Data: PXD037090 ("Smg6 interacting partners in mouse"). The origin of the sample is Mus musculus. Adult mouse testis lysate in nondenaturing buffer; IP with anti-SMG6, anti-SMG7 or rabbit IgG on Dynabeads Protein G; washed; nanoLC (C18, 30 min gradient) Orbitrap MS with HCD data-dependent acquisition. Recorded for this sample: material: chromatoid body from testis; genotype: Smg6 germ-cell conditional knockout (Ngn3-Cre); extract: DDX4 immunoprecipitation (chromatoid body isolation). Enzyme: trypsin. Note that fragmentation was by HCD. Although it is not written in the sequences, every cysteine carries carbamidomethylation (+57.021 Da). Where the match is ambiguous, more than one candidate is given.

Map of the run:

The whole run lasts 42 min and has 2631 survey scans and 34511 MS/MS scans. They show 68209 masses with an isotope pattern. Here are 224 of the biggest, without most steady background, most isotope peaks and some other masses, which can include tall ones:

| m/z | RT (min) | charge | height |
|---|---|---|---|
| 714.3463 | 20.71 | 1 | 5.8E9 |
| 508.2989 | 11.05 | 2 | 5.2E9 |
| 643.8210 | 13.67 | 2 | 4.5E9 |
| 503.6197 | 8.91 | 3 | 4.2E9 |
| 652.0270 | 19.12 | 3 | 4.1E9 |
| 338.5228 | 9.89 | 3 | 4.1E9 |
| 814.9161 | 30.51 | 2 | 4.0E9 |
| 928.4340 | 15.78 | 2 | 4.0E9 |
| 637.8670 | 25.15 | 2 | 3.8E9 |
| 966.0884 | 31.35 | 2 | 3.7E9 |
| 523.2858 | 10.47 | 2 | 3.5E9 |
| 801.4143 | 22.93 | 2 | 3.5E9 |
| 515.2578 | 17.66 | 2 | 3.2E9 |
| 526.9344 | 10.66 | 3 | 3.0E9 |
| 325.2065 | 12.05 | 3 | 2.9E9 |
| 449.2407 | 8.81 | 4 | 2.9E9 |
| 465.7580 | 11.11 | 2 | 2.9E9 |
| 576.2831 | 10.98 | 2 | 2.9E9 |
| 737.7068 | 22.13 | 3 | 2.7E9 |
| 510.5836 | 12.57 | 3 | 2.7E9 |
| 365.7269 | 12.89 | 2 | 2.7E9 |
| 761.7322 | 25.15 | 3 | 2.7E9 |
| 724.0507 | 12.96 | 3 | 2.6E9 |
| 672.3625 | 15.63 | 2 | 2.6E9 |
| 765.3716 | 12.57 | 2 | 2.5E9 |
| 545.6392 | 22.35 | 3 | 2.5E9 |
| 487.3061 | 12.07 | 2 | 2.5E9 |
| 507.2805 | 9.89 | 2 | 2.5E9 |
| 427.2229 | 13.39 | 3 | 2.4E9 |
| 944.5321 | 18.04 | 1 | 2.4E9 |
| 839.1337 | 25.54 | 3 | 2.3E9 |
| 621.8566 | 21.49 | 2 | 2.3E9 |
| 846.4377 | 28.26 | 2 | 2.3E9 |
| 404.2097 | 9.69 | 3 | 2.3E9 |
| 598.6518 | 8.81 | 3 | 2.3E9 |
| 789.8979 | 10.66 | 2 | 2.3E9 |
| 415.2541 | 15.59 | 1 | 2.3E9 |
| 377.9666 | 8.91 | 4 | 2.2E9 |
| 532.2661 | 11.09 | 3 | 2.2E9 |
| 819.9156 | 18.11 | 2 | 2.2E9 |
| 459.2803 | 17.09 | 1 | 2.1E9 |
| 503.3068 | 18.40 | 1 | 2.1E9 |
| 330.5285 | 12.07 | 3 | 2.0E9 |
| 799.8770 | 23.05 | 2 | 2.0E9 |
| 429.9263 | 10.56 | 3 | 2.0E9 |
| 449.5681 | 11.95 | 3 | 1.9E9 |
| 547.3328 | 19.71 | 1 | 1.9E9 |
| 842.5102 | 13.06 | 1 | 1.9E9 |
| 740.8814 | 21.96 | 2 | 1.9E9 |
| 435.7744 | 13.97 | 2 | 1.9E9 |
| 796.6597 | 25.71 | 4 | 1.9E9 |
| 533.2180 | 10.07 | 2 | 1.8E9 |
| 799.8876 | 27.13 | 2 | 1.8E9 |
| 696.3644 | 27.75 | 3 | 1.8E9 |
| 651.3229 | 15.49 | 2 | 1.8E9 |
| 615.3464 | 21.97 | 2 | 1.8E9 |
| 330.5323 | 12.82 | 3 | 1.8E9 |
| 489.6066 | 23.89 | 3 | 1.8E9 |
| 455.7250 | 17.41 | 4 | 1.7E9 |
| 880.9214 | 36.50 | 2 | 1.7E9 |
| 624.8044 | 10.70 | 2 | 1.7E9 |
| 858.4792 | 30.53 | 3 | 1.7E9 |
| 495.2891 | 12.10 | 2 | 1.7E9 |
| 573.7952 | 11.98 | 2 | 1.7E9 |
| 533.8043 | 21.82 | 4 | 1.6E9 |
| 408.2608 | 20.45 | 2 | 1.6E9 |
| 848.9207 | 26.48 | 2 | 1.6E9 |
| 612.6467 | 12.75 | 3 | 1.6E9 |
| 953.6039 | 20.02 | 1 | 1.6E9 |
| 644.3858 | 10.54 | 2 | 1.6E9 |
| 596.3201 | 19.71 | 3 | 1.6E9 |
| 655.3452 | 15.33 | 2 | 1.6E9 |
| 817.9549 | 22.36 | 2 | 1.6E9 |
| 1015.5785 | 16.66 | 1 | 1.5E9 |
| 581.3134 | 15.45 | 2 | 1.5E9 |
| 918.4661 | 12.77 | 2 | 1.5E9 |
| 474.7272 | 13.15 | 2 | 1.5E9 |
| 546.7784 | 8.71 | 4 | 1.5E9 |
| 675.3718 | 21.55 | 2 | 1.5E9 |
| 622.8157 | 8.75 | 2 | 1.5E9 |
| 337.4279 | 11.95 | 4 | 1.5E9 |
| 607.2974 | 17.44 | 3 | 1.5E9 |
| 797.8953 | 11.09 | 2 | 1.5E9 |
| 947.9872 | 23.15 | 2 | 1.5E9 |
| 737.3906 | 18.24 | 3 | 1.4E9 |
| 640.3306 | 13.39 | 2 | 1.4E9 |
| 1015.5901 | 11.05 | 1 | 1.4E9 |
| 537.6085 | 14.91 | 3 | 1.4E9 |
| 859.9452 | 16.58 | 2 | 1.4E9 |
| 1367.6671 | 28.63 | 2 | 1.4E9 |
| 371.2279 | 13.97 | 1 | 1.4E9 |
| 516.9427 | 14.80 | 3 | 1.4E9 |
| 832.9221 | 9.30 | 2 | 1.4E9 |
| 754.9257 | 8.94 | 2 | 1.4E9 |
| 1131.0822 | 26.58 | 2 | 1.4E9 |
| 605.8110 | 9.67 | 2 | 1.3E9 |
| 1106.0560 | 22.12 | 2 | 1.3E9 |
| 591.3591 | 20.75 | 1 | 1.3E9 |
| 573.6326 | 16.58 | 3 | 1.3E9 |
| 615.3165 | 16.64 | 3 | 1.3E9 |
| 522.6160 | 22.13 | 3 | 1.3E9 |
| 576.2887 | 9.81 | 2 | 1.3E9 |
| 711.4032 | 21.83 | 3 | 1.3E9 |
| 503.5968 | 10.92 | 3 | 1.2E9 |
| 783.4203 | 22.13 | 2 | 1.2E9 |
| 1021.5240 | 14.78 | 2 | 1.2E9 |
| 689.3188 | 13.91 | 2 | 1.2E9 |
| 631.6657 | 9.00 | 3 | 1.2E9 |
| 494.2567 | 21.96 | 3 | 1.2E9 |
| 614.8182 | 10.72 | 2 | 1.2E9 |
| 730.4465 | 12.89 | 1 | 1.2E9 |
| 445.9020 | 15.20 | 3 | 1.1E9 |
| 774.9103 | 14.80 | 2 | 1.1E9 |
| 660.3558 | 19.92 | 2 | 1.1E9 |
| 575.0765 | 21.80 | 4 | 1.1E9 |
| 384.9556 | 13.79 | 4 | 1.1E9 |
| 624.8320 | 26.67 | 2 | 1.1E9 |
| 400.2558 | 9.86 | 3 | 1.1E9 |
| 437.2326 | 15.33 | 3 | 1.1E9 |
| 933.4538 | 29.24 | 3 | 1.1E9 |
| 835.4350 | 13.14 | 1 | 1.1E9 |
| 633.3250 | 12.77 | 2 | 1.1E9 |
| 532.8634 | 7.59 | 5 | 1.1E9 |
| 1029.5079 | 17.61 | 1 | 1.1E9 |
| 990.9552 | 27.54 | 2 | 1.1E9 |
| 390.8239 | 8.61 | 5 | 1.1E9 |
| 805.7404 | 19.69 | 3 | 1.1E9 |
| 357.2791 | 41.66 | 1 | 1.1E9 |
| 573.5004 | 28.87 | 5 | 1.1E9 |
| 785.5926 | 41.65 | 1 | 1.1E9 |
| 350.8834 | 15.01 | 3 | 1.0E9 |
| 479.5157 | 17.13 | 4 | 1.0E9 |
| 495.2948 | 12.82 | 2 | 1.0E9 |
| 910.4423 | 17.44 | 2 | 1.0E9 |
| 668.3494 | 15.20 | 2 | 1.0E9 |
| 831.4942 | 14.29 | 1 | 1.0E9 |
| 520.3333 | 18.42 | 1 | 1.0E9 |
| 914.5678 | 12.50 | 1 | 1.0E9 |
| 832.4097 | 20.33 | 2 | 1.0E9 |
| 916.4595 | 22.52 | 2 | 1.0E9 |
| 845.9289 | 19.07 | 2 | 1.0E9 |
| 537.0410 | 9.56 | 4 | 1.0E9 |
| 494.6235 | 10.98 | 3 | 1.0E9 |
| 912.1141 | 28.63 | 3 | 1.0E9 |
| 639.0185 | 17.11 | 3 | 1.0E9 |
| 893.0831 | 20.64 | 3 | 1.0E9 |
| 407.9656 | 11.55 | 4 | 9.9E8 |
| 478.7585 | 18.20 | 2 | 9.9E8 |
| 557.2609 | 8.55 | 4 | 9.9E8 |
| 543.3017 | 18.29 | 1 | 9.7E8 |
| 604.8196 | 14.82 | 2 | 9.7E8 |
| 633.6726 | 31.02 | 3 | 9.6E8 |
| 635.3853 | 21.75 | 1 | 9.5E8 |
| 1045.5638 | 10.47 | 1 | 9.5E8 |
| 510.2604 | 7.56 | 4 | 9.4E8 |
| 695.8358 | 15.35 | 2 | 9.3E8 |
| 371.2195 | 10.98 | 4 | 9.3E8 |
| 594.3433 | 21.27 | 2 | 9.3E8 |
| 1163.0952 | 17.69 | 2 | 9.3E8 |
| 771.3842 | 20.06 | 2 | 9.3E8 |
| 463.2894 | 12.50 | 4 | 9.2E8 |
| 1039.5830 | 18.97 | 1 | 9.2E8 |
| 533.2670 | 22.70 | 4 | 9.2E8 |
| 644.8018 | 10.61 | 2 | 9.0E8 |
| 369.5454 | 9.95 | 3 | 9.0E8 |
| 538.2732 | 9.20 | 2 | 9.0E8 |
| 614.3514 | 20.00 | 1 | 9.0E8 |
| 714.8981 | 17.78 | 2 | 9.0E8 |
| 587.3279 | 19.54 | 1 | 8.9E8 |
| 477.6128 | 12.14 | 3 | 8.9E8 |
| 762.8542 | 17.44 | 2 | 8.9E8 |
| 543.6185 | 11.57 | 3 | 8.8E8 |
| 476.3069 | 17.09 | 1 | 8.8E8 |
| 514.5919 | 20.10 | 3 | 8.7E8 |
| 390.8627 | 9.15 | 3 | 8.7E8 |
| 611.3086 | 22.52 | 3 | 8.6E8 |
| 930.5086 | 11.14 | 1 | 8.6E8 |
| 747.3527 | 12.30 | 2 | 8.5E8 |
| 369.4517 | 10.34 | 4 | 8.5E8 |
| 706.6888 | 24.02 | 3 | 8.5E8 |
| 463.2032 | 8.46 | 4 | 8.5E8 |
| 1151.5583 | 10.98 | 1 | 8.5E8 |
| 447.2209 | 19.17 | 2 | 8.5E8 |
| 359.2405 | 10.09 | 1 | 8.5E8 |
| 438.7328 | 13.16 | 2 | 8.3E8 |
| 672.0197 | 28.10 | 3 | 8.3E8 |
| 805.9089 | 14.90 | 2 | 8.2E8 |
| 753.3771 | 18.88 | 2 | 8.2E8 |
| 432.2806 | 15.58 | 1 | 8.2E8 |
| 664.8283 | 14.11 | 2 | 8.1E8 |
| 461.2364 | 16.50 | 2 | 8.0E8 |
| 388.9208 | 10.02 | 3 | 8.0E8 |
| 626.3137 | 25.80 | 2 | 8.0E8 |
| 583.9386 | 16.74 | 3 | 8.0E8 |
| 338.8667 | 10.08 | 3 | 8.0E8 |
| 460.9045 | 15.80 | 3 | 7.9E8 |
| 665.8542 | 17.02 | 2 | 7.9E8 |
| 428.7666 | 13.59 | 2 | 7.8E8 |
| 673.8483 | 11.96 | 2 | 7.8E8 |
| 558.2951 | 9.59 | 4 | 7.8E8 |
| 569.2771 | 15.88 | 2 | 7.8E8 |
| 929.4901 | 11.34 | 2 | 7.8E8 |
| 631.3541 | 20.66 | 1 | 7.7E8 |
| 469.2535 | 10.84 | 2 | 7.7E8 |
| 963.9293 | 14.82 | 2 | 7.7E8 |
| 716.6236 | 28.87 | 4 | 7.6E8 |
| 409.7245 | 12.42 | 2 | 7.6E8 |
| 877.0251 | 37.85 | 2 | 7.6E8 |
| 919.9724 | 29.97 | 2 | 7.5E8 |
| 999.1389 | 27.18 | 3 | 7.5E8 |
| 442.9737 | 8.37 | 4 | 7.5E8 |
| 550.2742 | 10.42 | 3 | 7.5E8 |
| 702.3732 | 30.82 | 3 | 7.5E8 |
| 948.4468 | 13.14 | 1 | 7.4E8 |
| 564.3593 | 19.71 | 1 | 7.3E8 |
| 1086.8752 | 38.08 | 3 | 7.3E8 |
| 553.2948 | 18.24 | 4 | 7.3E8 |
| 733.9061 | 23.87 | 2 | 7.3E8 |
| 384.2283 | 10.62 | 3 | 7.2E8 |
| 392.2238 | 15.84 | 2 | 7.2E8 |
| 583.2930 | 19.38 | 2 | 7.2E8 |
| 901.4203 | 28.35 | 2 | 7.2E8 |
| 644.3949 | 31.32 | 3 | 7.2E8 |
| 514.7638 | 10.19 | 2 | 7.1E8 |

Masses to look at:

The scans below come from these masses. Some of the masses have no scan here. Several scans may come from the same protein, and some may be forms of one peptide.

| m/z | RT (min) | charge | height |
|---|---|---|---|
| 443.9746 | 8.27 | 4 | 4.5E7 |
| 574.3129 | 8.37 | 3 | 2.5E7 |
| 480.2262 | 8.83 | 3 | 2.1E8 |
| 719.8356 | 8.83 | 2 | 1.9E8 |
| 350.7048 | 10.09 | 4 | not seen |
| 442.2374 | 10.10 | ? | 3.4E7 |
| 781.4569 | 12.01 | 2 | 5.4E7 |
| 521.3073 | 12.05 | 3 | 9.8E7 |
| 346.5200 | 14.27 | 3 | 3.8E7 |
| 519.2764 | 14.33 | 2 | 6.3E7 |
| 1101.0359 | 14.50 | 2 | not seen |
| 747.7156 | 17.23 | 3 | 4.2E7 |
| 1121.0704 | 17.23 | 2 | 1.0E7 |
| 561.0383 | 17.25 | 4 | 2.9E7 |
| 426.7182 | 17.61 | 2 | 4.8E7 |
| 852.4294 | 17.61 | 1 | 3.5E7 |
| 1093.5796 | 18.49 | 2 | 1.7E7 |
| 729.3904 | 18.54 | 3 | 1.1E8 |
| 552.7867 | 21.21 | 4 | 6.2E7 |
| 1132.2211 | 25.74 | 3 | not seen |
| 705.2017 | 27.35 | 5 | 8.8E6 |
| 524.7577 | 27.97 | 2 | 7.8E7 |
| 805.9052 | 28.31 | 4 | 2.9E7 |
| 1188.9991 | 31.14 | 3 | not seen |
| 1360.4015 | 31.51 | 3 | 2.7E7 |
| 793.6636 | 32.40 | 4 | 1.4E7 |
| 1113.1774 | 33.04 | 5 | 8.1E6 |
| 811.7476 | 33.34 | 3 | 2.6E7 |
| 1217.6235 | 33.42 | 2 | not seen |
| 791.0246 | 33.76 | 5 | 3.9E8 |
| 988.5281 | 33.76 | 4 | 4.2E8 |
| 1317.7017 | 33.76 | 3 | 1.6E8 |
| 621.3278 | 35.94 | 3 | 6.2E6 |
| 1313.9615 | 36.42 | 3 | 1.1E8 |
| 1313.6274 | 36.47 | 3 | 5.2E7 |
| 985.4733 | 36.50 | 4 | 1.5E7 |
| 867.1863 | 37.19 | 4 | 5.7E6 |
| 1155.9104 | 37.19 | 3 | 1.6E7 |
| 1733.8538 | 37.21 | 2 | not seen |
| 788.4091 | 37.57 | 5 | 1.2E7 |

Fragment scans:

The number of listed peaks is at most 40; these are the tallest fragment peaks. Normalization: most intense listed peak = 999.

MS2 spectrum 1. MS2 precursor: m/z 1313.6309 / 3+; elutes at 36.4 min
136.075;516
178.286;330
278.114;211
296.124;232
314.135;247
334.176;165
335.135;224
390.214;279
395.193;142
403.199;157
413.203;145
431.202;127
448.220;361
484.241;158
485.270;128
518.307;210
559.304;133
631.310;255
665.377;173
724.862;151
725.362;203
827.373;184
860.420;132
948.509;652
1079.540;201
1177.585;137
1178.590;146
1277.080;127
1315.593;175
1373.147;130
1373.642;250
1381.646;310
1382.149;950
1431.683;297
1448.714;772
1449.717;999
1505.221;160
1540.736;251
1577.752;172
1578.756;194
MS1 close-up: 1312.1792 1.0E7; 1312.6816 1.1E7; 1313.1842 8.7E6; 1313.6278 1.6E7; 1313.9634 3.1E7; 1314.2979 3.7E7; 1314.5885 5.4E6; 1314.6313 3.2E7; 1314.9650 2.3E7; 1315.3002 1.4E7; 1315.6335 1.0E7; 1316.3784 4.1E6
Likeliest peptide: IGYNPDTVAFVPISGWNGDNMLEPSANMPWFKGWK - 90%
Explained peaks: 136.075 is immonium Y, 278.114 is int YN, 296.124 is int PDT-18, 314.135 is int PDT, 334.176 is b(3), 335.135 is int GYN, 390.214 is y(3), 413.203 is int PDTV, 448.220 is b(4), 484.241 is int PDTVA, 518.307 is y(4), 559.304 is int PWFK, 631.310 is int PDTVAF, 665.377 is y(5), 724.862 is y(12)(2+), 725.362 is y(12)(2+) isotope, 860.420 is b(8), 948.509 is y(7), 1079.540 is y(8), 1177.585 is b(11), 1178.590 is b(11) isotope, 1381.646 is y(24)(2+), 1382.149 is y(24)(2+) isotope, 1431.683 is y(12)-17, 1448.714 is y(12), 1449.717 is y(12) isotope, 1577.752 is y(13), 1578.756 is y(13) isotope

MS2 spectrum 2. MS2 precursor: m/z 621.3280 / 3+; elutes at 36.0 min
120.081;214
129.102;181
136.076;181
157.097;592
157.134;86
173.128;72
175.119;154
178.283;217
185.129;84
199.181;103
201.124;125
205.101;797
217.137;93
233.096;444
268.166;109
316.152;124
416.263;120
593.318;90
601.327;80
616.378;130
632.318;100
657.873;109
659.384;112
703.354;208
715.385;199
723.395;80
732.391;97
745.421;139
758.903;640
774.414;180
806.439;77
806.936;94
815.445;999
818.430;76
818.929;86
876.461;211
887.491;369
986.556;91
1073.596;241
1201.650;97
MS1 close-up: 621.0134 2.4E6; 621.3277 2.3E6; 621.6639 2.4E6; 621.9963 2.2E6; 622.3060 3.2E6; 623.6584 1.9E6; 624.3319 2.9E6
Likeliest peptide: TMLSDLQSVLDDLQKR - 99%
Explained peaks: 173.128 is int LS-28, 175.119 is y(1), 201.124 is int LS, 205.101 is a(2), 233.096 is b(2), 316.152 is int LSD, 601.327 is y(10)(2+), 657.873 is y(11)(2+), 659.384 is y(5), 715.385 is y(12)(2+), 758.903 is y(13)(2+), 774.414 is y(6), 806.439 is y(14)-18(2+), 806.936 is y(14)-17(2+), 815.445 is y(14)(2+), 887.491 is y(7), 986.556 is y(8), 1073.596 is y(9), 1201.650 is y(10)
Probably co-isolated: IATIPAFGTIMETVIQR, 3+, precursor 621.01. Ions: 185.129 is b(2), 416.263 is y(3), 616.378 is y(5), 745.421 is y(6), 876.461 is y(7)

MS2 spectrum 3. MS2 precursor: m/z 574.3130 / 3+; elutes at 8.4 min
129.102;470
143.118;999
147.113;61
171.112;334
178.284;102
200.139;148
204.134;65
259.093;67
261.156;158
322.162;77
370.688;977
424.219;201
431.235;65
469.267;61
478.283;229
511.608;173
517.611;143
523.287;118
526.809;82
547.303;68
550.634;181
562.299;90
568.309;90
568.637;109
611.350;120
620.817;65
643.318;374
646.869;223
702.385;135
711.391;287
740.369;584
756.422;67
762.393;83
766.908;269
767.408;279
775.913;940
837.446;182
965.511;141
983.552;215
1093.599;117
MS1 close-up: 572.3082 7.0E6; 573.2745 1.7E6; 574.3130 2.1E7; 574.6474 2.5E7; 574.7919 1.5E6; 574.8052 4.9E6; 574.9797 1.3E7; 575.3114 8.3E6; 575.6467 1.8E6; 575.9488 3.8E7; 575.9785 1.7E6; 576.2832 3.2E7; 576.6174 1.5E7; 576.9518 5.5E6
Likeliest peptide: AVEEAKKQGGTVVYGGK - 99%
Explained peaks: 129.102 is y(1)-18, 143.118 is a(2), 147.113 is y(1), 171.112 is b(2), 204.134 is y(2), 259.093 is int EE, 261.156 is y(3), 424.219 is y(4), 517.611 is y(15)(3+), 523.287 is y(5), 547.303 is y(11)(2+), 550.634 is y(16)(3+), 568.309 is parent-18(3+), 568.637 is parent-17(3+), 611.350 is y(12)(2+), 646.869 is y(13)(2+), 702.385 is y(14)-18(2+), 711.391 is y(14)(2+), 756.422 is b(7), 766.908 is y(15)-18(2+), 767.408 is y(15)-18(2+) isotope, 775.913 is y(15)(2+), 837.446 is y(9), 965.511 is y(10), 1093.599 is y(11)
Probably co-isolated: AKIQDKEGIPPDQQR, 3+, precursor 574.98. Ions: 200.139 is b(2), 431.235 is y(3), 643.318 is y(5), 740.369 is y(6), 983.552 is b(9)

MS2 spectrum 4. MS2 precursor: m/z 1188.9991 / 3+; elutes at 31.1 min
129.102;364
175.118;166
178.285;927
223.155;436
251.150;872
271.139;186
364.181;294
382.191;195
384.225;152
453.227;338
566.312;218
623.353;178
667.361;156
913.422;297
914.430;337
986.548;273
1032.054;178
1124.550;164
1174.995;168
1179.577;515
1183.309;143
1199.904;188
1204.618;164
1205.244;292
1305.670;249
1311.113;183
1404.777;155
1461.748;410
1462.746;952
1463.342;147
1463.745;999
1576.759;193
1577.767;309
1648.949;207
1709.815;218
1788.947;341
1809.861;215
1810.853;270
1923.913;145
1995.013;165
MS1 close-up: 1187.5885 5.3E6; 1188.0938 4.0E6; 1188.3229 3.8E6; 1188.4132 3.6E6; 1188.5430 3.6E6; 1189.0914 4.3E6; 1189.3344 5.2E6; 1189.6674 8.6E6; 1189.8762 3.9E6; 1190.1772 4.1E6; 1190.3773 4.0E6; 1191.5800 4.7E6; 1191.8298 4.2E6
Likeliest peptide: [+43.0058]-IGGIGTVPVGRVETGVLKPGMVVTFAPVNVTTEVK - 35%
Explained peaks: 129.102 is a(1), 271.139 is b(3), 384.225 is b(4), 623.353 is b(7)-18, 986.548 is y(9), 1183.309 is parent-17(3+), 1404.777 is y(13), 1648.949 is b(17), 1788.947 is y(17)

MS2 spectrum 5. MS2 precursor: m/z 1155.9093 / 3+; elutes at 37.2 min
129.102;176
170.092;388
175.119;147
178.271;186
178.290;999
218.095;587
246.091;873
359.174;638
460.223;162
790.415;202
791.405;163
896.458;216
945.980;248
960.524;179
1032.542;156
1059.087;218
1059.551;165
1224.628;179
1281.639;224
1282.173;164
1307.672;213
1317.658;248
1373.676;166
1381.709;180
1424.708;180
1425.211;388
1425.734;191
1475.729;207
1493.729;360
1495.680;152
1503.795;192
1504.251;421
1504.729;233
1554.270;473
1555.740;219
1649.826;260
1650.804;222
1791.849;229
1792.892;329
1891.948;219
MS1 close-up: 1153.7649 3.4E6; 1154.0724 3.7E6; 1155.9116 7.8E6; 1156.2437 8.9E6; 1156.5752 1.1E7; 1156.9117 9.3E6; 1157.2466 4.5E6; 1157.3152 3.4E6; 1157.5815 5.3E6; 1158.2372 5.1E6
Likeliest peptide: NMITGTSQADCAVLIVAAGVGEFEAGISKNGQTR - 90%
Explained peaks: 175.119 is y(1), 218.095 is a(2), 246.091 is b(2), 359.174 is b(3), 460.223 is b(4), 790.415 is y(7), 896.458 is y(18)(2+), 945.980 is y(19)(2+), 960.524 is y(9), 1281.639 is y(25)(2+), 1307.672 is y(12), 1424.708 is y(28)(2+), 1425.211 is y(28)(2+) isotope, 1475.729 is y(14)-18, 1493.729 is y(14), 1554.270 is y(31)(2+), 1649.826 is y(16)

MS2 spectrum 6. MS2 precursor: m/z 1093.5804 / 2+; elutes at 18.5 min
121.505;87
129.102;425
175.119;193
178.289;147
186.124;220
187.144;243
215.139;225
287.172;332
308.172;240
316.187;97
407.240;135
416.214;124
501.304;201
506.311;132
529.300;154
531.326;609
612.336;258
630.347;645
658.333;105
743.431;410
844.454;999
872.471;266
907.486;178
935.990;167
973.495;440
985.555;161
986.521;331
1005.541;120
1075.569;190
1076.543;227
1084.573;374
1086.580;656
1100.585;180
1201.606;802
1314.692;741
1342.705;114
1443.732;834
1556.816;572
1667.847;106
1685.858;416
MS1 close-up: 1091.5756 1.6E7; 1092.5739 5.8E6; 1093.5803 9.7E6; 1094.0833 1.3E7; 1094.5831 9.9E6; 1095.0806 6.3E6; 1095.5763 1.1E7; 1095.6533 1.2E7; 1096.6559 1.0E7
Likeliest peptide: TLTGKEIEIDIEPTDKVER - 99%
Explained peaks: 175.119 is y(1), 186.124 is int GK, 187.144 is a(2), 215.139 is b(2), 287.172 is int TGK, 316.187 is b(3), 416.214 is int TGKE, 501.304 is b(5), 531.326 is y(4), 612.336 is b(6)-18, 630.347 is b(6), 743.431 is b(7), 844.454 is y(7), 872.471 is b(8), 907.486 is y(15)(2+), 935.990 is y(16)(2+), 973.495 is y(8), 985.555 is b(9), 986.521 is y(17)(2+), 1084.573 is parent-18(2+), 1086.580 is y(9), 1100.585 is b(10), 1201.606 is y(10), 1314.692 is y(11), 1342.705 is b(12), 1443.732 is y(12), 1556.816 is y(13), 1667.847 is y(14)-18, 1685.858 is y(14)

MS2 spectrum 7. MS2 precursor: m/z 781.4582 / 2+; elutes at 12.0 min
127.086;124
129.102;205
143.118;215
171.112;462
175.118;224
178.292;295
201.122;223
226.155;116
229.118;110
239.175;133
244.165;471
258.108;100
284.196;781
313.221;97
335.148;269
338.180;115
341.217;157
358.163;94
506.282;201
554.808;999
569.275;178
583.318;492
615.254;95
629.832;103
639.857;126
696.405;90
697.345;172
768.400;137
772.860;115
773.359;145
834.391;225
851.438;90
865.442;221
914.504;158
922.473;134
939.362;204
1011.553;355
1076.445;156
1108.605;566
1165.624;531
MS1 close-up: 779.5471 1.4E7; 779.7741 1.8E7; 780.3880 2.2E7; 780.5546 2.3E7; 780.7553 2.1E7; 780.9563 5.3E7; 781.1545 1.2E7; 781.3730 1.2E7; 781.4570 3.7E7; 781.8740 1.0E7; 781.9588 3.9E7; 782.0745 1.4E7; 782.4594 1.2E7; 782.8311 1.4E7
Likeliest peptide: AVLLGPPGAGKGTQAPK - 90%
Explained peaks: 129.102 is y(1)-18, 143.118 is a(2), 171.112 is b(2), 226.155 is y(2)-18, 244.165 is y(2), 284.196 is b(3), 506.282 is y(11)(2+), 554.808 is y(12)(2+), 583.318 is y(13)(2+), 639.857 is y(14)(2+), 696.405 is y(15)(2+), 914.504 is y(10), 1011.553 is y(11), 1108.605 is y(12), 1165.624 is y(13)

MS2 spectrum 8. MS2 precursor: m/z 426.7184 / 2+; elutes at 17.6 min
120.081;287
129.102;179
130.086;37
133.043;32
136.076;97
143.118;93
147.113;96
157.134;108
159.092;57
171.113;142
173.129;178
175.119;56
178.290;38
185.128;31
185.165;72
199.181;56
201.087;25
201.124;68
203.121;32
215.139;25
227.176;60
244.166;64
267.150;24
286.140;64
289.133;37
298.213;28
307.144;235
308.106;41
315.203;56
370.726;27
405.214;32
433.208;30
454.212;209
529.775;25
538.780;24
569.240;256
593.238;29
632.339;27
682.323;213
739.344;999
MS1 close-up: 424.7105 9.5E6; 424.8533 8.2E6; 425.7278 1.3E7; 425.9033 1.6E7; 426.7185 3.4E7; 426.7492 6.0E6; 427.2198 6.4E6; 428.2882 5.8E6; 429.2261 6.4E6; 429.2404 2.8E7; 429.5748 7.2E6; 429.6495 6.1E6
Likeliest peptide: IGLDFCK - 99%
Explained peaks: 120.081 is immonium F, 129.102 is y(1)-18, 130.086 is y(1)-17, 133.043 is immonium C(cam), 143.118 is a(2), 147.113 is y(1), 171.113 is b(2), 286.140 is int GLD, 289.133 is y(2)-18, 307.144 is y(2), 308.106 is int FC, 433.208 is int GLDF, 454.212 is y(3), 569.240 is y(4), 682.323 is y(5), 739.344 is y(6)

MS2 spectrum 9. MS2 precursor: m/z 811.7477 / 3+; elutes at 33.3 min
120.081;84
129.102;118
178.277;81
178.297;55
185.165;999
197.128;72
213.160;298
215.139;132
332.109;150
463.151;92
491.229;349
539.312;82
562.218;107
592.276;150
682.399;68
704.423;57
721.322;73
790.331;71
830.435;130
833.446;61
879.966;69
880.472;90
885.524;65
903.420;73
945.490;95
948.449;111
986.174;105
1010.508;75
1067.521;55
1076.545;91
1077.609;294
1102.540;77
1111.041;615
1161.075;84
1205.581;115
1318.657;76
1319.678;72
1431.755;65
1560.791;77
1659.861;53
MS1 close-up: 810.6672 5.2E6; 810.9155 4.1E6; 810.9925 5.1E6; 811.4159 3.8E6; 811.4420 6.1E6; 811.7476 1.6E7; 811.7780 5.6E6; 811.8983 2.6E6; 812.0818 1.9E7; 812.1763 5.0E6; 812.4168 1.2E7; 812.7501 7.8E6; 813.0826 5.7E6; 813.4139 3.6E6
Likeliest peptide: LVSDEMVVELIEKNLETPSCK - 99%
Explained peaks: 129.102 is y(1)-18, 185.165 is a(2), 213.160 is b(2), 332.109 is int SDE, 463.151 is int SDEM, 491.229 is y(4), 592.276 is y(5), 721.322 is y(6), 830.435 is y(14)(2+), 879.966 is y(15)(2+), 880.472 is y(15)(2+) isotope, 945.490 is y(16)(2+), 948.449 is y(8), 1067.521 is y(18)(2+), 1076.545 is y(9), 1102.540 is y(19)-17(2+), 1111.041 is y(19)(2+), 1205.581 is y(10), 1318.657 is y(11), 1431.755 is y(12), 1560.791 is y(13), 1659.861 is y(14)

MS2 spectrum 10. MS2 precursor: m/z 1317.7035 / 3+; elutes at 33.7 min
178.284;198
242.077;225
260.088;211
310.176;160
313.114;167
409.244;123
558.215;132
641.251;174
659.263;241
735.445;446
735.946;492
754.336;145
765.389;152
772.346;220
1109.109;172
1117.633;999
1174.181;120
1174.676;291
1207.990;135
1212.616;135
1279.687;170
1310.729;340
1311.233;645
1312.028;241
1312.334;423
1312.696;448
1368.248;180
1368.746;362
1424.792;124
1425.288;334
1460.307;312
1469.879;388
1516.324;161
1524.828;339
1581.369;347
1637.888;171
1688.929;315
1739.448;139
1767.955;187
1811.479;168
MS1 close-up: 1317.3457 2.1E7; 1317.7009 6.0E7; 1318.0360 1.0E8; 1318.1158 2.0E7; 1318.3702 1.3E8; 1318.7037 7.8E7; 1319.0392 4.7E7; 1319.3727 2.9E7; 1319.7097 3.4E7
Likeliest peptide: DGSASGTTLLEALDCILPPTRPTDKPLRLPLQDVYK - 85%
Explained peaks: 242.077 is b(3)-18, 260.088 is b(3), 310.176 is y(2), 313.114 is b(4)-18, 409.244 is y(3), 558.215 is b(7)-18, 659.263 is b(8)-18, 735.445 is y(12)(2+), 735.946 is y(12)(2+) isotope, 772.346 is b(9)-18, 1117.633 is y(19)(2+), 1174.181 is y(20)(2+), 1174.676 is y(20)(2+) isotope, 1310.729 is y(22)(2+), 1311.233 is y(22)(2+) isotope, 1312.028 is parent-17(3+), 1368.248 is y(23)(2+), 1368.746 is y(23)(2+) isotope, 1424.792 is y(24)(2+), 1425.288 is y(24)(2+) isotope, 1460.307 is y(25)(2+), 1469.879 is y(12), 1516.324 is y(26)-17(2+), 1524.828 is y(26)(2+), 1581.369 is y(27)(2+)

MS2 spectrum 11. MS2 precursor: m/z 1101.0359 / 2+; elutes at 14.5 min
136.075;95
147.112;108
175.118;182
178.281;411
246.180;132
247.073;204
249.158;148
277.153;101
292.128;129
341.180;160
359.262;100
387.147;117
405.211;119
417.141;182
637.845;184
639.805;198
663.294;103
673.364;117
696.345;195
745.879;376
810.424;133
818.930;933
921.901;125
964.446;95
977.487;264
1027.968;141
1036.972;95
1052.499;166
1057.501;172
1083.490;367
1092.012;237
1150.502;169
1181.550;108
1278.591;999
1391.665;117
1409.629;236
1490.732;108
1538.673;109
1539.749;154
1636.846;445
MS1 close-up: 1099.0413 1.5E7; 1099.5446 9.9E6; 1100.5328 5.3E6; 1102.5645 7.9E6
Likeliest peptide: MDSTEPPYSQKRYEEIVK picked at isotope +1 - 90%
Explained peaks: 136.075 is immonium Y, 147.112 is y(1), 246.180 is y(2), 247.073 is b(2), 359.262 is y(3), 417.141 is b(4)-18, 810.424 is y(13)-17(2+), 818.930 is y(13)(2+), 977.487 is y(16)(2+), 1092.012 is parent-17(2+), 1636.846 is y(13)

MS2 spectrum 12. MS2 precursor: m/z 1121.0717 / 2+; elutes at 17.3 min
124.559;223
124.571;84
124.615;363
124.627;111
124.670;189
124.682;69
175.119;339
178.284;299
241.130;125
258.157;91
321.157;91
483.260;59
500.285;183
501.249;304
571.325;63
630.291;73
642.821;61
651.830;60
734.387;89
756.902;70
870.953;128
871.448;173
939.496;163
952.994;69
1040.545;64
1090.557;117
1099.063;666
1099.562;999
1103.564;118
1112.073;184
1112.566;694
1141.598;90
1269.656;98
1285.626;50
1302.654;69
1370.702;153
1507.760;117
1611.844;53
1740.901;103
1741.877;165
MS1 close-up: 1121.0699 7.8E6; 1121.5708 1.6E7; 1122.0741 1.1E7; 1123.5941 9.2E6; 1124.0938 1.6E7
Likeliest peptide: TRLEAYHTQTTPLVEYYR - 99%
Explained peaks: 175.119 is y(1), 241.130 is b(2)-17, 258.157 is b(2), 321.157 is y(2)-17, 483.260 is b(4)-17, 500.285 is b(4), 501.249 is y(3), 571.325 is b(5), 630.291 is y(4), 642.821 is b(11)-18(2+), 651.830 is b(11)(2+), 734.387 is b(6), 756.902 is b(13)(2+), 870.953 is b(15)(2+), 871.448 is b(7), 939.496 is y(7), 1040.545 is y(8), 1112.073 is parent-18(2+), 1112.566 is parent-17(2+), 1141.598 is y(9), 1269.656 is y(10), 1285.626 is b(11)-17, 1302.654 is b(11), 1370.702 is y(11), 1507.760 is y(12), 1611.844 is b(14), 1740.901 is b(15), 1741.877 is y(14)

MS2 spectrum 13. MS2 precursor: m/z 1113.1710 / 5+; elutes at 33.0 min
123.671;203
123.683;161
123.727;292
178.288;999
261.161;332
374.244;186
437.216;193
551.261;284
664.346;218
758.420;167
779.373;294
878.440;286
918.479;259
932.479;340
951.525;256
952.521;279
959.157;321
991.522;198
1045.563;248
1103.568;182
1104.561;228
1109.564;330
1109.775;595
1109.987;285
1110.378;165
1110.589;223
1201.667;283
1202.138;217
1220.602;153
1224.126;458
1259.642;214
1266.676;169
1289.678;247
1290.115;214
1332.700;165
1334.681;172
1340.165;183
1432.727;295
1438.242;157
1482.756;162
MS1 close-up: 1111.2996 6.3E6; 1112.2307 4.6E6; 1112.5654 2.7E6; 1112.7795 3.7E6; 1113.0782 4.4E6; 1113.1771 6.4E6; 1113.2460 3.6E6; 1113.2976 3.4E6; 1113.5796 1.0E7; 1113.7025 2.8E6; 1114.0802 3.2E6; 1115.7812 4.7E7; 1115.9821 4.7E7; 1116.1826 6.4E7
Likeliest peptide: unidentified

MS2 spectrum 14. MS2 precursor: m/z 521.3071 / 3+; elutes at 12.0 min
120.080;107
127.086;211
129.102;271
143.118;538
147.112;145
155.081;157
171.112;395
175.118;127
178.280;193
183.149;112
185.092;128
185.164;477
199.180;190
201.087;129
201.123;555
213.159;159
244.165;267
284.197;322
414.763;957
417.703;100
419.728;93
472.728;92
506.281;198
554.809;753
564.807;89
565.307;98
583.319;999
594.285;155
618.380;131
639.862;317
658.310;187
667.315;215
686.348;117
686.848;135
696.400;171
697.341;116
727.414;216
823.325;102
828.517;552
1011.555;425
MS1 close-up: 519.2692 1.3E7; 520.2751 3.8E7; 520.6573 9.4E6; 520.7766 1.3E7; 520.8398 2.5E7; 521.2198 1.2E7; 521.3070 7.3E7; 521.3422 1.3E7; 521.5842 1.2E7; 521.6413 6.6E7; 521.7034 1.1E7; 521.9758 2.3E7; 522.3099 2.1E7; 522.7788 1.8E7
The same neutral mass as scan 7, at another charge and at about the same time. Recurring here: that scan's b(3), y(2), y(11), y(11)(2+), y(12)(2+), y(13)(2+), y(14)(2+) and y(15)(2+).
Likeliest peptide: AVLLGPPGAGKGTQAPK - 90%
Explained peaks: 127.086 is int GP-28, 129.102 is y(1)-18, 143.118 is a(2), 147.112 is y(1), 155.081 is int GP, 171.112 is b(2), 185.164 is int VL-28, 213.159 is int VL, 244.165 is y(2), 284.197 is b(3), 506.281 is y(11)(2+), 554.809 is y(12)(2+), 583.319 is y(13)(2+), 639.862 is y(14)(2+), 696.400 is y(15)(2+), 1011.555 is y(11)

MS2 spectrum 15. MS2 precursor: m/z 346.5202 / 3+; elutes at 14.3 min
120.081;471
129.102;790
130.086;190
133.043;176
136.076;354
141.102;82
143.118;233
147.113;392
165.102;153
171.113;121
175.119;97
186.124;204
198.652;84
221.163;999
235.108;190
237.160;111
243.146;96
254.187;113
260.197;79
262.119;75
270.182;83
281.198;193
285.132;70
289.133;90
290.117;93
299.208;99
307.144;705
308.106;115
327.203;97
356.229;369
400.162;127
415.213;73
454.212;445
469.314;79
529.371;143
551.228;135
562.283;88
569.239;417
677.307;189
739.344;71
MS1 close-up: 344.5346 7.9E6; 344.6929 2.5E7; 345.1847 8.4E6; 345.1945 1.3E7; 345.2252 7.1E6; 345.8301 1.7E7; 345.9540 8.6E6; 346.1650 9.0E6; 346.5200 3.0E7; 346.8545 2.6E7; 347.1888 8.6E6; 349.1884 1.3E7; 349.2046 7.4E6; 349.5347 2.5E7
Against scan 8, the neutral mass is about 185.12 Da heavier. Shared peaks include that scan's y(1), y(2), y(3), y(4) and y(6). Shifted by that mass: that scan's b(2) to 356.229 (b(4) here).
Likeliest peptide: GKIGLDFCK - 99%
Explained peaks: 120.081 is immonium F, 129.102 is y(1)-18, 130.086 is y(1)-17, 133.043 is immonium C(cam), 141.102 is b(3)-18(2+), 143.118 is int IG-28, 147.113 is y(1), 171.113 is int IG, 186.124 is b(2), 281.198 is b(3)-18, 289.133 is y(2)-18, 290.117 is y(2)-17, 299.208 is b(3), 307.144 is y(2), 308.106 is int FC, 356.229 is b(4), 454.212 is y(3), 469.314 is b(5), 551.228 is y(4)-18, 569.239 is y(4), 739.344 is y(6)

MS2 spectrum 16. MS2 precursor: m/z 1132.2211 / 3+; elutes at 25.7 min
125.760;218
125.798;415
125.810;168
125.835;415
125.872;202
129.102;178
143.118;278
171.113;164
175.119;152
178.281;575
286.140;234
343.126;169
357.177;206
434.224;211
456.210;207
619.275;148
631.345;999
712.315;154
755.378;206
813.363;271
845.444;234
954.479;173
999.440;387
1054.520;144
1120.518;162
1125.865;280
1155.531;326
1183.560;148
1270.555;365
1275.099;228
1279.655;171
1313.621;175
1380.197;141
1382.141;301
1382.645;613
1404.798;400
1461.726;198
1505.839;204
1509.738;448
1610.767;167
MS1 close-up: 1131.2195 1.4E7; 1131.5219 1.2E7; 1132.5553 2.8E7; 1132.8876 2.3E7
Likeliest peptide: QSSGLYSLSSVVSVTSSSQ[+0.9840]PVTCNVAHPATNTK - 35%; Q[+0.9840]SSGLYSLSSVVSVTSSSQPVTCNVAHPATNTK - 10%
Explained peaks for the first candidate: 129.102 is y(1)-18, 343.126 is b(4)-17, 456.210 is b(5)-17, 619.275 is b(6)-17, 631.345 is y(6), 755.378 is y(14)(2+), 1313.621 is y(12), 1380.197 is y(27)(2+), 1382.645 is b(27)(2+), 1461.726 is y(28)(2+), 1509.738 is y(14)

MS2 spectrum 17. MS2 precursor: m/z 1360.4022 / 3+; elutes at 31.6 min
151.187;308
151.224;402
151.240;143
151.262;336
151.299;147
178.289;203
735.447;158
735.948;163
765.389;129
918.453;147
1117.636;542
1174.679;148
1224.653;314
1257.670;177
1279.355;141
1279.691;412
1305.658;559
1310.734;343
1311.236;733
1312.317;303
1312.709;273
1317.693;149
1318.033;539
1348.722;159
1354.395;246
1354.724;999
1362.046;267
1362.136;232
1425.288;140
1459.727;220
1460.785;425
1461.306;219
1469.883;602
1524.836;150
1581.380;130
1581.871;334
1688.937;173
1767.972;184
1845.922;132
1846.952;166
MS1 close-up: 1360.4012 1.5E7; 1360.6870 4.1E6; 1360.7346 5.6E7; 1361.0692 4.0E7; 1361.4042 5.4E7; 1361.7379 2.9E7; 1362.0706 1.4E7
Against scan 10, this peptide measures about 128.10 Da heavier. Recurring here: scan 10's y(12), y(12)(2+), y(19)(2+), y(22)(2+), y(26)(2+) and y(27)(2+).
Likeliest peptide: KDGSASGTTLLEALDCILPPTRPTDKPLRLPLQDVYK - 60%
Explained peaks: 735.447 is y(12)(2+), 735.948 is y(12)(2+) isotope, 918.453 is b(10), 1117.636 is y(19)(2+), 1279.355 is y(35)(3+), 1279.691 is y(35)(3+) isotope, 1305.658 is b(25)(2+), 1310.734 is y(22)(2+), 1311.236 is y(22)(2+) isotope, 1317.693 is y(36)(3+), 1318.033 is y(36)(3+) isotope, 1354.395 is parent-18(3+), 1354.724 is parent-17(3+), 1459.727 is b(15), 1469.883 is y(12), 1524.836 is y(26)(2+), 1581.380 is y(27)(2+), 1581.871 is y(27)(2+) isotope, 1845.922 is b(18)

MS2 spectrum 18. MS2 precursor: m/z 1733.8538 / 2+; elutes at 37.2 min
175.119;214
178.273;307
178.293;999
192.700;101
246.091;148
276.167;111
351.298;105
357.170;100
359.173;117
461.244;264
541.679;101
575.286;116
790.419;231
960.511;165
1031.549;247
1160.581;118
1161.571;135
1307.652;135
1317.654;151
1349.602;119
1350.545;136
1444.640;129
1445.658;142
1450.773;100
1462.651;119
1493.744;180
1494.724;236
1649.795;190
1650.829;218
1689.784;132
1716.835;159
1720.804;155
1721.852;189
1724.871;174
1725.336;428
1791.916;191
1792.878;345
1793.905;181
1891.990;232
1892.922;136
Likeliest peptide: NMITGTSQADCAVLIVAAGVGEFEAGISKNGQTR picked at isotope +1 - 50%; NMITGTSQ[+0.9840]ADCAVLIVAAGVGEFEAGISKNGQTR - 35%
Explained peaks for the first candidate: 175.119 is y(1), 246.091 is b(2), 276.167 is y(2), 359.173 is b(3), 461.244 is y(4), 575.286 is y(5), 790.419 is y(7), 960.511 is y(9), 1031.549 is y(10), 1160.581 is y(11), 1307.652 is y(12), 1349.602 is b(13), 1444.640 is b(14)-18, 1445.658 is b(14)-17, 1462.651 is b(14), 1493.744 is y(14), 1494.724 is b(30)-17(2+), 1649.795 is y(16), 1724.871 is parent-17(2+), 1791.916 is y(18)

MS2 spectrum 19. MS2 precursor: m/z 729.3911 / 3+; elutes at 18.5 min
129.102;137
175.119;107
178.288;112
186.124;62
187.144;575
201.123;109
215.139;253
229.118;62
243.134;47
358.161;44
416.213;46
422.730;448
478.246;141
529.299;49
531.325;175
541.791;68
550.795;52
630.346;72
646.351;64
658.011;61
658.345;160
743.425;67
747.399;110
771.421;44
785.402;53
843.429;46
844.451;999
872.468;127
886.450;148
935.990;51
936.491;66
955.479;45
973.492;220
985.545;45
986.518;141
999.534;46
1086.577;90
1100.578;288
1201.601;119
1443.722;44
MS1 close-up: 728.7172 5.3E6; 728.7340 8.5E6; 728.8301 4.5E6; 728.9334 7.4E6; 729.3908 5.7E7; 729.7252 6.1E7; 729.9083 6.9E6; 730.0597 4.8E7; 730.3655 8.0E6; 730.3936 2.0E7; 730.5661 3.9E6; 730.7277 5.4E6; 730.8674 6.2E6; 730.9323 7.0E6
Same neutral mass as scan 6, at another charge and at about the same time. Shared peaks include scan 6's y(4), y(7), y(8), y(9), y(10), y(12), y(16)(2+) and y(17)(2+).
Likeliest peptide: TLTGKEIEIDIEPTDKVER - 99%
Explained peaks: 175.119 is y(1), 186.124 is int GK, 187.144 is a(2), 201.123 is int ID-28, 215.139 is b(2), 229.118 is int ID, 243.134 is int EI, 358.161 is int EID, 416.213 is int TGKE, 422.730 is y(7)(2+), 478.246 is y(8)-18(2+), 531.325 is y(4), 541.791 is b(10)-18(2+), 550.795 is b(10)(2+), 630.346 is b(6), 646.351 is y(5), 658.011 is y(17)(3+), 743.425 is b(7), 747.399 is y(6), 843.429 is y(14)(2+), 844.451 is y(7), 872.468 is b(8), 935.990 is y(16)(2+), 936.491 is y(16)(2+) isotope, 955.479 is y(8)-18, 973.492 is y(8), 985.545 is b(9), 986.518 is y(17)(2+), 1086.577 is y(9), 1100.578 is b(10), 1201.601 is y(10), 1443.722 is y(12)

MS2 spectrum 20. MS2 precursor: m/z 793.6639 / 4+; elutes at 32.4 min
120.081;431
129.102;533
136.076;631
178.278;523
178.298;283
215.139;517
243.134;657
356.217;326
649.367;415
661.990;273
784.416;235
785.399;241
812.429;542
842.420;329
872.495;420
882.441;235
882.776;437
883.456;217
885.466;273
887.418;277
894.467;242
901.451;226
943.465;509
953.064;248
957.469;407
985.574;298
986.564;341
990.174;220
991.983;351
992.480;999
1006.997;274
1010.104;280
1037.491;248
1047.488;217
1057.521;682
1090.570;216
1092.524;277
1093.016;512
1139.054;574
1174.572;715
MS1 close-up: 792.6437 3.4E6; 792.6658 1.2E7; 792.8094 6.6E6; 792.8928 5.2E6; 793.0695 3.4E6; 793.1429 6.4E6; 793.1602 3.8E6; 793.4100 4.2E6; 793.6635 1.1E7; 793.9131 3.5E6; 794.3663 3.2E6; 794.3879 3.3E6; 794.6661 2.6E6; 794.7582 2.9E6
Likeliest peptide: ELLLGPSIAYTVTELTSQNNRDHCALVR picked at isotope +1 - 90%
Explained peaks: 136.076 is immonium Y, 215.139 is a(2), 243.134 is b(2), 356.217 is b(3), 842.420 is y(14)(2+), 882.441 is y(23)(3+), 882.776 is y(23)(3+) isotope, 901.451 is y(24)(3+), 957.469 is y(16)(2+), 1006.997 is y(17)(2+), 1057.521 is y(18)(2+), 1139.054 is y(19)(2+), 1174.572 is y(20)(2+)

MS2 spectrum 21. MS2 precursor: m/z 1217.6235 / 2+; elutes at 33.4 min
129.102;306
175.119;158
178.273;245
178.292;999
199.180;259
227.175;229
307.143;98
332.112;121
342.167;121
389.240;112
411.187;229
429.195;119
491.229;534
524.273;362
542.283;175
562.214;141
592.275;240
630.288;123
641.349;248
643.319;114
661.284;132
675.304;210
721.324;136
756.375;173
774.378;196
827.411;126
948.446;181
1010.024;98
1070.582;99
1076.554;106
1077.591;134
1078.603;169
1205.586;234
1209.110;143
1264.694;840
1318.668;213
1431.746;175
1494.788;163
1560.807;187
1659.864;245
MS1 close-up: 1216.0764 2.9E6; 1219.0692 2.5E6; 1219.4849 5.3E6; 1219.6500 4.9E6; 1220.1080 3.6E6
Likeliest peptide: LVSDEMVVELIEKNLETPSCK picked at isotope +1 - 99%
Explained peaks: 129.102 is y(1)-18, 307.143 is y(2), 332.112 is int SDE, 491.229 is y(4), 592.275 is y(5), 675.304 is b(6), 721.324 is y(6), 756.375 is b(7)-18, 774.378 is b(7), 948.446 is y(8), 1010.024 is y(17)(2+), 1076.554 is y(9), 1205.586 is y(10), 1318.668 is y(11), 1431.746 is y(12), 1560.807 is y(13), 1659.864 is y(14)

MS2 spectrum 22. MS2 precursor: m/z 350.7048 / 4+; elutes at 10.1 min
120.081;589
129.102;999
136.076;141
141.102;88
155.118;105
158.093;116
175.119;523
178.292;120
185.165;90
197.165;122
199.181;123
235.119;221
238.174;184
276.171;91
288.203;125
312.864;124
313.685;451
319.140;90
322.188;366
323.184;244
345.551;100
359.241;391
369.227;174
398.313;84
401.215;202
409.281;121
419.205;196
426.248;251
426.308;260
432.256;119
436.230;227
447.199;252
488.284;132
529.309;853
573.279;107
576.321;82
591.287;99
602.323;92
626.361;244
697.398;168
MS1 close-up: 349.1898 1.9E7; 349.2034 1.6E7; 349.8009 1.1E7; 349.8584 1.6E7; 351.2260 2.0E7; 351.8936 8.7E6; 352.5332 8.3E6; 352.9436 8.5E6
Likeliest peptide: FKKVPHNINFR - 99%
Explained peaks: 120.081 is immonium F, 158.093 is y(1)-17, 175.119 is y(1), 276.171 is b(2), 322.188 is y(2), 369.227 is b(6)(2+), 419.205 is y(3)-17, 426.248 is b(7)(2+), 436.230 is y(3)

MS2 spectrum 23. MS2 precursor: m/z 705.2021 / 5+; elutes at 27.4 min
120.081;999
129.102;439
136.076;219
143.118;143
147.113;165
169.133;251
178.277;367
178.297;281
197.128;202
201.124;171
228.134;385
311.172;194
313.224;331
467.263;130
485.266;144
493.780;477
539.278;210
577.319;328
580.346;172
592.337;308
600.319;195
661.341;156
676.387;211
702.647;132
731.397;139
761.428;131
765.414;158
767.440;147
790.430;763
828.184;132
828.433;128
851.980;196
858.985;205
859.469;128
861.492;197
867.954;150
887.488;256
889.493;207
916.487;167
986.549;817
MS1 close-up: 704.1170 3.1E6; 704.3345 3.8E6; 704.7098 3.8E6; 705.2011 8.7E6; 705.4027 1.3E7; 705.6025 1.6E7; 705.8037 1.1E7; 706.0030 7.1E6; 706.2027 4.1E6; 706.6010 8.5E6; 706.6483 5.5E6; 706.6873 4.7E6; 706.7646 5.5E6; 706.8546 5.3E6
Likeliest peptide: IGGIGTVPVGRVETGVLKPGMVVTFAPVNVTTEVK - 60%
Explained peaks: 120.081 is immonium F, 129.102 is y(1)-18, 143.118 is a(2), 147.113 is y(1), 169.133 is int VP-28, 197.128 is int VP, 201.124 is int TV, 228.134 is b(3), 311.172 is int PVN, 485.266 is y(9)-17(2+), 493.780 is y(9)(2+), 577.319 is y(5), 580.346 is b(7)-18, 676.387 is y(6), 790.430 is y(7), 889.493 is y(8), 986.549 is y(9)

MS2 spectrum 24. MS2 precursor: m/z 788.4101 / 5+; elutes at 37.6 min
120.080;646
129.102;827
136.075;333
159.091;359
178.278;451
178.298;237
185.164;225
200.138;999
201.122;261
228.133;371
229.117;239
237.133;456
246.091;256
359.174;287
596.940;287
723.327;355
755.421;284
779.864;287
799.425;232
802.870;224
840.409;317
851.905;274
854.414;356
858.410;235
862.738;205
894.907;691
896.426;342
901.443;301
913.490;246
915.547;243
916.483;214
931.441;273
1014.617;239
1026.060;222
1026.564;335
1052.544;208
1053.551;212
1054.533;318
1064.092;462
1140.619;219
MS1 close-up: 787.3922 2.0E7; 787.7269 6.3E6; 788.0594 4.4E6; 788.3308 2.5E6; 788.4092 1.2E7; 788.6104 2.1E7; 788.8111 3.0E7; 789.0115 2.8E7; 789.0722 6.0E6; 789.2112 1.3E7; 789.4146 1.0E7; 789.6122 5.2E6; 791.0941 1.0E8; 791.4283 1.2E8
Likeliest peptide: NINITKDLLDLLVEAKQEVPSWLENMAFEHHYK - 60%
Explained peaks: 120.080 is immonium F, 129.102 is y(1)-18, 136.075 is immonium Y, 159.091 is immonium W, 200.138 is a(2), 228.133 is b(2), 596.940 is y(14)(3+), 799.425 is b(7), 802.870 is y(12)(2+), 894.907 is y(14)(2+), 931.441 is y(7), 1026.060 is b(18)(2+), 1026.564 is b(18)(2+) isotope, 1140.619 is b(10)

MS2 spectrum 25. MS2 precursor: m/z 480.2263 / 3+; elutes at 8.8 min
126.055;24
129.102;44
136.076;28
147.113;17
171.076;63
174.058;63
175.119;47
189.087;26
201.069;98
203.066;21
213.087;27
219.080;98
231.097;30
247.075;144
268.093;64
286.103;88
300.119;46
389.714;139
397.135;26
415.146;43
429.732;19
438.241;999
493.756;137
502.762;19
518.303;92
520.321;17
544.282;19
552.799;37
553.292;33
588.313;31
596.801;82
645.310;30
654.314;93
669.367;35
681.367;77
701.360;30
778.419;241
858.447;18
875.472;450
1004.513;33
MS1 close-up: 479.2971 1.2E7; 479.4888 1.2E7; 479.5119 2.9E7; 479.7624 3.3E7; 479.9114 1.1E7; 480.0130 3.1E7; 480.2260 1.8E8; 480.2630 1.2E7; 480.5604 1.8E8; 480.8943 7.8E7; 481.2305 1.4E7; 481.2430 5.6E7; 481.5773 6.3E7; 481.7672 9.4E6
Likeliest peptide: MDSTEPPYSQKR - 99%
Explained peaks: 136.076 is immonium Y, 171.076 is int ST-18, 175.119 is y(1), 189.087 is int ST, 203.066 is int DS, 213.087 is int TE-18, 219.080 is a(2), 231.097 is int TE, 247.075 is b(2), 389.714 is y(6)(2+), 429.732 is y(7)-17(2+), 438.241 is y(7)(2+), 493.756 is y(8)-18(2+), 502.762 is y(8)(2+), 518.303 is y(4), 544.282 is y(9)-18(2+), 596.801 is y(10)(2+), 645.310 is y(11)-18(2+), 654.314 is y(11)(2+), 681.367 is y(5), 701.360 is int PPYSQK, 778.419 is y(6), 858.447 is y(7)-17, 875.472 is y(7), 1004.513 is y(8)

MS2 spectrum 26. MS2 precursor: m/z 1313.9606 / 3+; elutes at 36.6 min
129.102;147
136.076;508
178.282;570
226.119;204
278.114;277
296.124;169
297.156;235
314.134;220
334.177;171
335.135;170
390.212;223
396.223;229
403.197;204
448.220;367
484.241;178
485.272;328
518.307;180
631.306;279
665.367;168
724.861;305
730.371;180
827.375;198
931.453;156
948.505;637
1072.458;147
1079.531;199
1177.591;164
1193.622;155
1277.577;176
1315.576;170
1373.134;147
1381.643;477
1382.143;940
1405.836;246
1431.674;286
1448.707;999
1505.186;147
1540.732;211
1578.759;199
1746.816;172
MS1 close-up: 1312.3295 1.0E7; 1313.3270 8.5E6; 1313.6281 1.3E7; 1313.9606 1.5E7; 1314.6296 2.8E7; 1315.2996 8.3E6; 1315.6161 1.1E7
Compared with scan 1, this peptide measures about 0.99 Da heavier. Shared peaks include scan 1's b(11), y(3), y(4), y(5), y(7), y(8), y(12) and y(12)(2+). Moved by the same mass, divided by the ion's charge: that scan's y(24)(2+) to 1382.143.
Likeliest peptide: IGYNPDTVAFVPISGWN[+0.9840]GDNMLEPSANMPWFKGWK - 55%; IGYNPDTVAFVPISGWNGDN[+0.9840]MLEPSANMPWFKGWK - 15%
Explained peaks for the first candidate: 129.102 is y(1)-18, 136.076 is immonium Y, 278.114 is int YN, 296.124 is int PDT-18, 314.134 is int PDT, 334.177 is b(3), 335.135 is int GYN, 390.212 is y(3), 448.220 is b(4), 484.241 is int PDTVA, 518.307 is y(4), 631.306 is int PDTVAF, 665.367 is y(5), 724.861 is y(12)(2+), 931.453 is b(9), 948.505 is y(7), 1079.531 is y(8), 1177.591 is b(11), 1373.134 is y(24)-18(2+), 1382.143 is y(24)(2+), 1431.674 is y(25)(2+), 1448.707 is y(12), 1505.186 is y(26)(2+), 1540.732 is y(27)(2+), 1746.816 is y(31)(2+)

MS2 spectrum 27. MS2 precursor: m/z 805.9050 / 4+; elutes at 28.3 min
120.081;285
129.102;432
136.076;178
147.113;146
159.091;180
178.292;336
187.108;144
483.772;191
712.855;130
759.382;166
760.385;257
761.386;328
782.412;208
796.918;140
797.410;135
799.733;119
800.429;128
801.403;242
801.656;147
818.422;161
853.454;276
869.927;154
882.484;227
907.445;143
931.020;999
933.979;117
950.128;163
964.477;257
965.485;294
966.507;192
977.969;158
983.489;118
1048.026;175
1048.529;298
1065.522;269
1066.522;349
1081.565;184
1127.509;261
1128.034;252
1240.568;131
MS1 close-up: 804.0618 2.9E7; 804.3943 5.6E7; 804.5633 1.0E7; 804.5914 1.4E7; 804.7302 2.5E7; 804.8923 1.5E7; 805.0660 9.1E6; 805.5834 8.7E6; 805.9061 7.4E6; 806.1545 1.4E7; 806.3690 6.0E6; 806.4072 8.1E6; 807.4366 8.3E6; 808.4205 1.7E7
Likeliest peptide: TGTLHEACEQLLKEQSELADLAEHIQQK picked at isotope +1 - 90%
Explained peaks: 129.102 is y(1)-18, 147.113 is y(1), 483.772 is y(8)(2+), 782.412 is y(6), 801.403 is parent-17(4+), 801.656 is parent-17(4+) isotope, 853.454 is y(7), 869.927 is b(15)(2+), 933.979 is y(16)(2+), 977.969 is b(17)(2+), 1081.565 is y(9), 1240.568 is b(11)

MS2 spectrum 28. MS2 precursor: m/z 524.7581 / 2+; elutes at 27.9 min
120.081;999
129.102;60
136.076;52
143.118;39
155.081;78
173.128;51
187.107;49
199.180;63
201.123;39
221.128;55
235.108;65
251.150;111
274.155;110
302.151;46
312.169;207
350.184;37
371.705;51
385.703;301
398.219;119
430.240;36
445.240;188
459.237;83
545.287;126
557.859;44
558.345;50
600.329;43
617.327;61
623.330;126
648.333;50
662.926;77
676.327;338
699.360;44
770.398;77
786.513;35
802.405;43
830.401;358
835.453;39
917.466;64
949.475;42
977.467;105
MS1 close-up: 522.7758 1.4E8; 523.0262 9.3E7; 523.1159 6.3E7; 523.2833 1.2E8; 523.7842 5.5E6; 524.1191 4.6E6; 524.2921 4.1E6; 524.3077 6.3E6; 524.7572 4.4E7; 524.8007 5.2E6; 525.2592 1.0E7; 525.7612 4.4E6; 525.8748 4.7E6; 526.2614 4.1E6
Likeliest peptide: AAMVLSGEDR - 60%
Explained peaks: 676.327 is y(6), 977.467 is y(9)

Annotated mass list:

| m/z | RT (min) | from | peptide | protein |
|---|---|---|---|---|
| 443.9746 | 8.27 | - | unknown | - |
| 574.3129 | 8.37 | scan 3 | AVEEAKKQGGTVVYGGK | Aldh7a1 |
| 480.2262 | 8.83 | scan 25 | MDSTEPPYSQKR | Eef1a1 |
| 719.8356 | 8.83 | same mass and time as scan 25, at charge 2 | MDSTEPPYSQKR | Eef1a1 |
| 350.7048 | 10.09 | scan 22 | FKKVPHNINFR | Cpsf1 |
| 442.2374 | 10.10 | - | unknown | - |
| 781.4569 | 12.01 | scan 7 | AVLLGPPGAGKGTQAPK | Ak2 |
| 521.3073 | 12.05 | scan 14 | AVLLGPPGAGKGTQAPK | Ak2 |
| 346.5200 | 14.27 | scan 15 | GKIGLDFCK | D1Pas1 (or a close relative) |
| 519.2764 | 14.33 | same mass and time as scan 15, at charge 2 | GKIGLDFCK | D1Pas1 (or a close relative) |
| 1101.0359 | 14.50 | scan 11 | MDSTEPPYSQKRYEEIVK picked at isotope +1 | Eef1a1 |
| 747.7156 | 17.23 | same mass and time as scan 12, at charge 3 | TRLEAYHTQTTPLVEYYR | Ak2 |
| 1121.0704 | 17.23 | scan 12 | TRLEAYHTQTTPLVEYYR | Ak2 |
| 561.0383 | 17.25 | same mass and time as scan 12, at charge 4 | TRLEAYHTQTTPLVEYYR | Ak2 |
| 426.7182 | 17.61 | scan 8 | IGLDFCK | D1Pas1 (or a close relative) |
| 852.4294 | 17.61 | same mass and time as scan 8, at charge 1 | IGLDFCK | D1Pas1 (or a close relative) |
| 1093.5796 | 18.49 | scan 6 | TLTGKEIEIDIEPTDKVER | Nedd8 |
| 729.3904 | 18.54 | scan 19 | TLTGKEIEIDIEPTDKVER | Nedd8 |
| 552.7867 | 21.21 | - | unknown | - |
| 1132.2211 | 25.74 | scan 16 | QSSGLYSLSSVVSVTSSSQ[+0.9840]PVTCNVAHPATNTK (only a guess) | - |
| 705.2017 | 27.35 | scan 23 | IGGIGTVPVGRVETGVLKPGMVVTFAPVNVTTEVK (uncertain) | Eef1a1, if the peptide is right |
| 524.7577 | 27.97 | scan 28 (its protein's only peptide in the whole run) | AAMVLSGEDR (uncertain) | Sde2, if the peptide is right (rests on one peptide) |
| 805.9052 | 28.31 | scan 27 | TGTLHEACEQLLKEQSELADLAEHIQQK picked at isotope +1 | Cog3 |
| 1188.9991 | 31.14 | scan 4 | [+43.0058]-IGGIGTVPVGRVETGVLKPGMVVTFAPVNVTTEVK (only a guess) | Eef1a1, if the peptide is right |
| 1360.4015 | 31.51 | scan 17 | KDGSASGTTLLEALDCILPPTRPTDKPLRLPLQDVYK (uncertain) | Eef1a1, if the peptide is right |
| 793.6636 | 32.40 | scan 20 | ELLLGPSIAYTVTELTSQNNRDHCALVR picked at isotope +1 | Cog3 |
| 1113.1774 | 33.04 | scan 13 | unknown | - |
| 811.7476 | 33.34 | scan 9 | LVSDEMVVELIEKNLETPSCK | Ak2 |
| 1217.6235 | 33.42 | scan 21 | LVSDEMVVELIEKNLETPSCK picked at isotope +1 | Ak2 |
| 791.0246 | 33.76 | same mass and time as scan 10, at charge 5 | DGSASGTTLLEALDCILPPTRPTDKPLRLPLQDVYK | Eef1a1 |
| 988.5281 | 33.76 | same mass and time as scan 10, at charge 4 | DGSASGTTLLEALDCILPPTRPTDKPLRLPLQDVYK | Eef1a1 |
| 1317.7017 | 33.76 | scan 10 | DGSASGTTLLEALDCILPPTRPTDKPLRLPLQDVYK | Eef1a1 |
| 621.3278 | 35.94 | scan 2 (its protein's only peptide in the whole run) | TMLSDLQSVLDDLQKR | Dnah6 (rests on one peptide) |
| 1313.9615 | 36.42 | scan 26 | IGYNPDTVAFVPISGWN[+0.9840]GDNMLEPSANMPWFKGWK (uncertain) | Eef1a1, if the peptide is right |
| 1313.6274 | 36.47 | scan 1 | IGYNPDTVAFVPISGWNGDNMLEPSANMPWFKGWK | Eef1a1 |
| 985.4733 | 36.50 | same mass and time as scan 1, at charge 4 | IGYNPDTVAFVPISGWNGDNMLEPSANMPWFKGWK | Eef1a1 |
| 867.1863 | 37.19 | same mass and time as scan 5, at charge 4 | NMITGTSQADCAVLIVAAGVGEFEAGISKNGQTR | Eef1a1 (or a close relative) |
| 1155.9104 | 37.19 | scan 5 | NMITGTSQADCAVLIVAAGVGEFEAGISKNGQTR | Eef1a1 (or a close relative) |
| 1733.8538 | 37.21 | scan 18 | NMITGTSQADCAVLIVAAGVGEFEAGISKNGQTR picked at isotope +1 (uncertain) | Eef1a1 (or a close relative) |
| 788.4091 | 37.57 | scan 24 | NINITKDLLDLLVEAKQEVPSWLENMAFEHHYK (uncertain) | D1Pas1 (or a close relative), if the peptide is right |

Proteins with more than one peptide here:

- Scans 1, 5, 10, 11, 18 and 25: 5 peptides of Elongation factor 1-alpha 1 (Eef1a1, P10126). These scans cover residues 101-134, 155-172, 181-215 and 220-255 of its 462 residues. 1 of the peptides could also come from a close relative. Scans 4, 17, 23 and 26 may belong here too.
- Scans 7, 9, 12, 14 and 21: 3 peptides of Adenylate kinase 2, mitochondrial (Ak2, Q9WTP6). These scans cover residues 18-34, 73-93 and 185-202 of its 239 residues.
- Scans 8 and 15: 2 peptides of Putative ATP-dependent RNA helicase Pl10 (D1Pas1, P16381). These scans cover residues 333-341 of its 660 residues. Each could also come from a close relative. Scan 24 may belong here too.
- Scans 20 and 27: 2 peptides of Conserved oligomeric Golgi complex subunit 3 (Cog3, Q8CI04). These scans cover residues 161-188 and 332-359 of its 820 residues.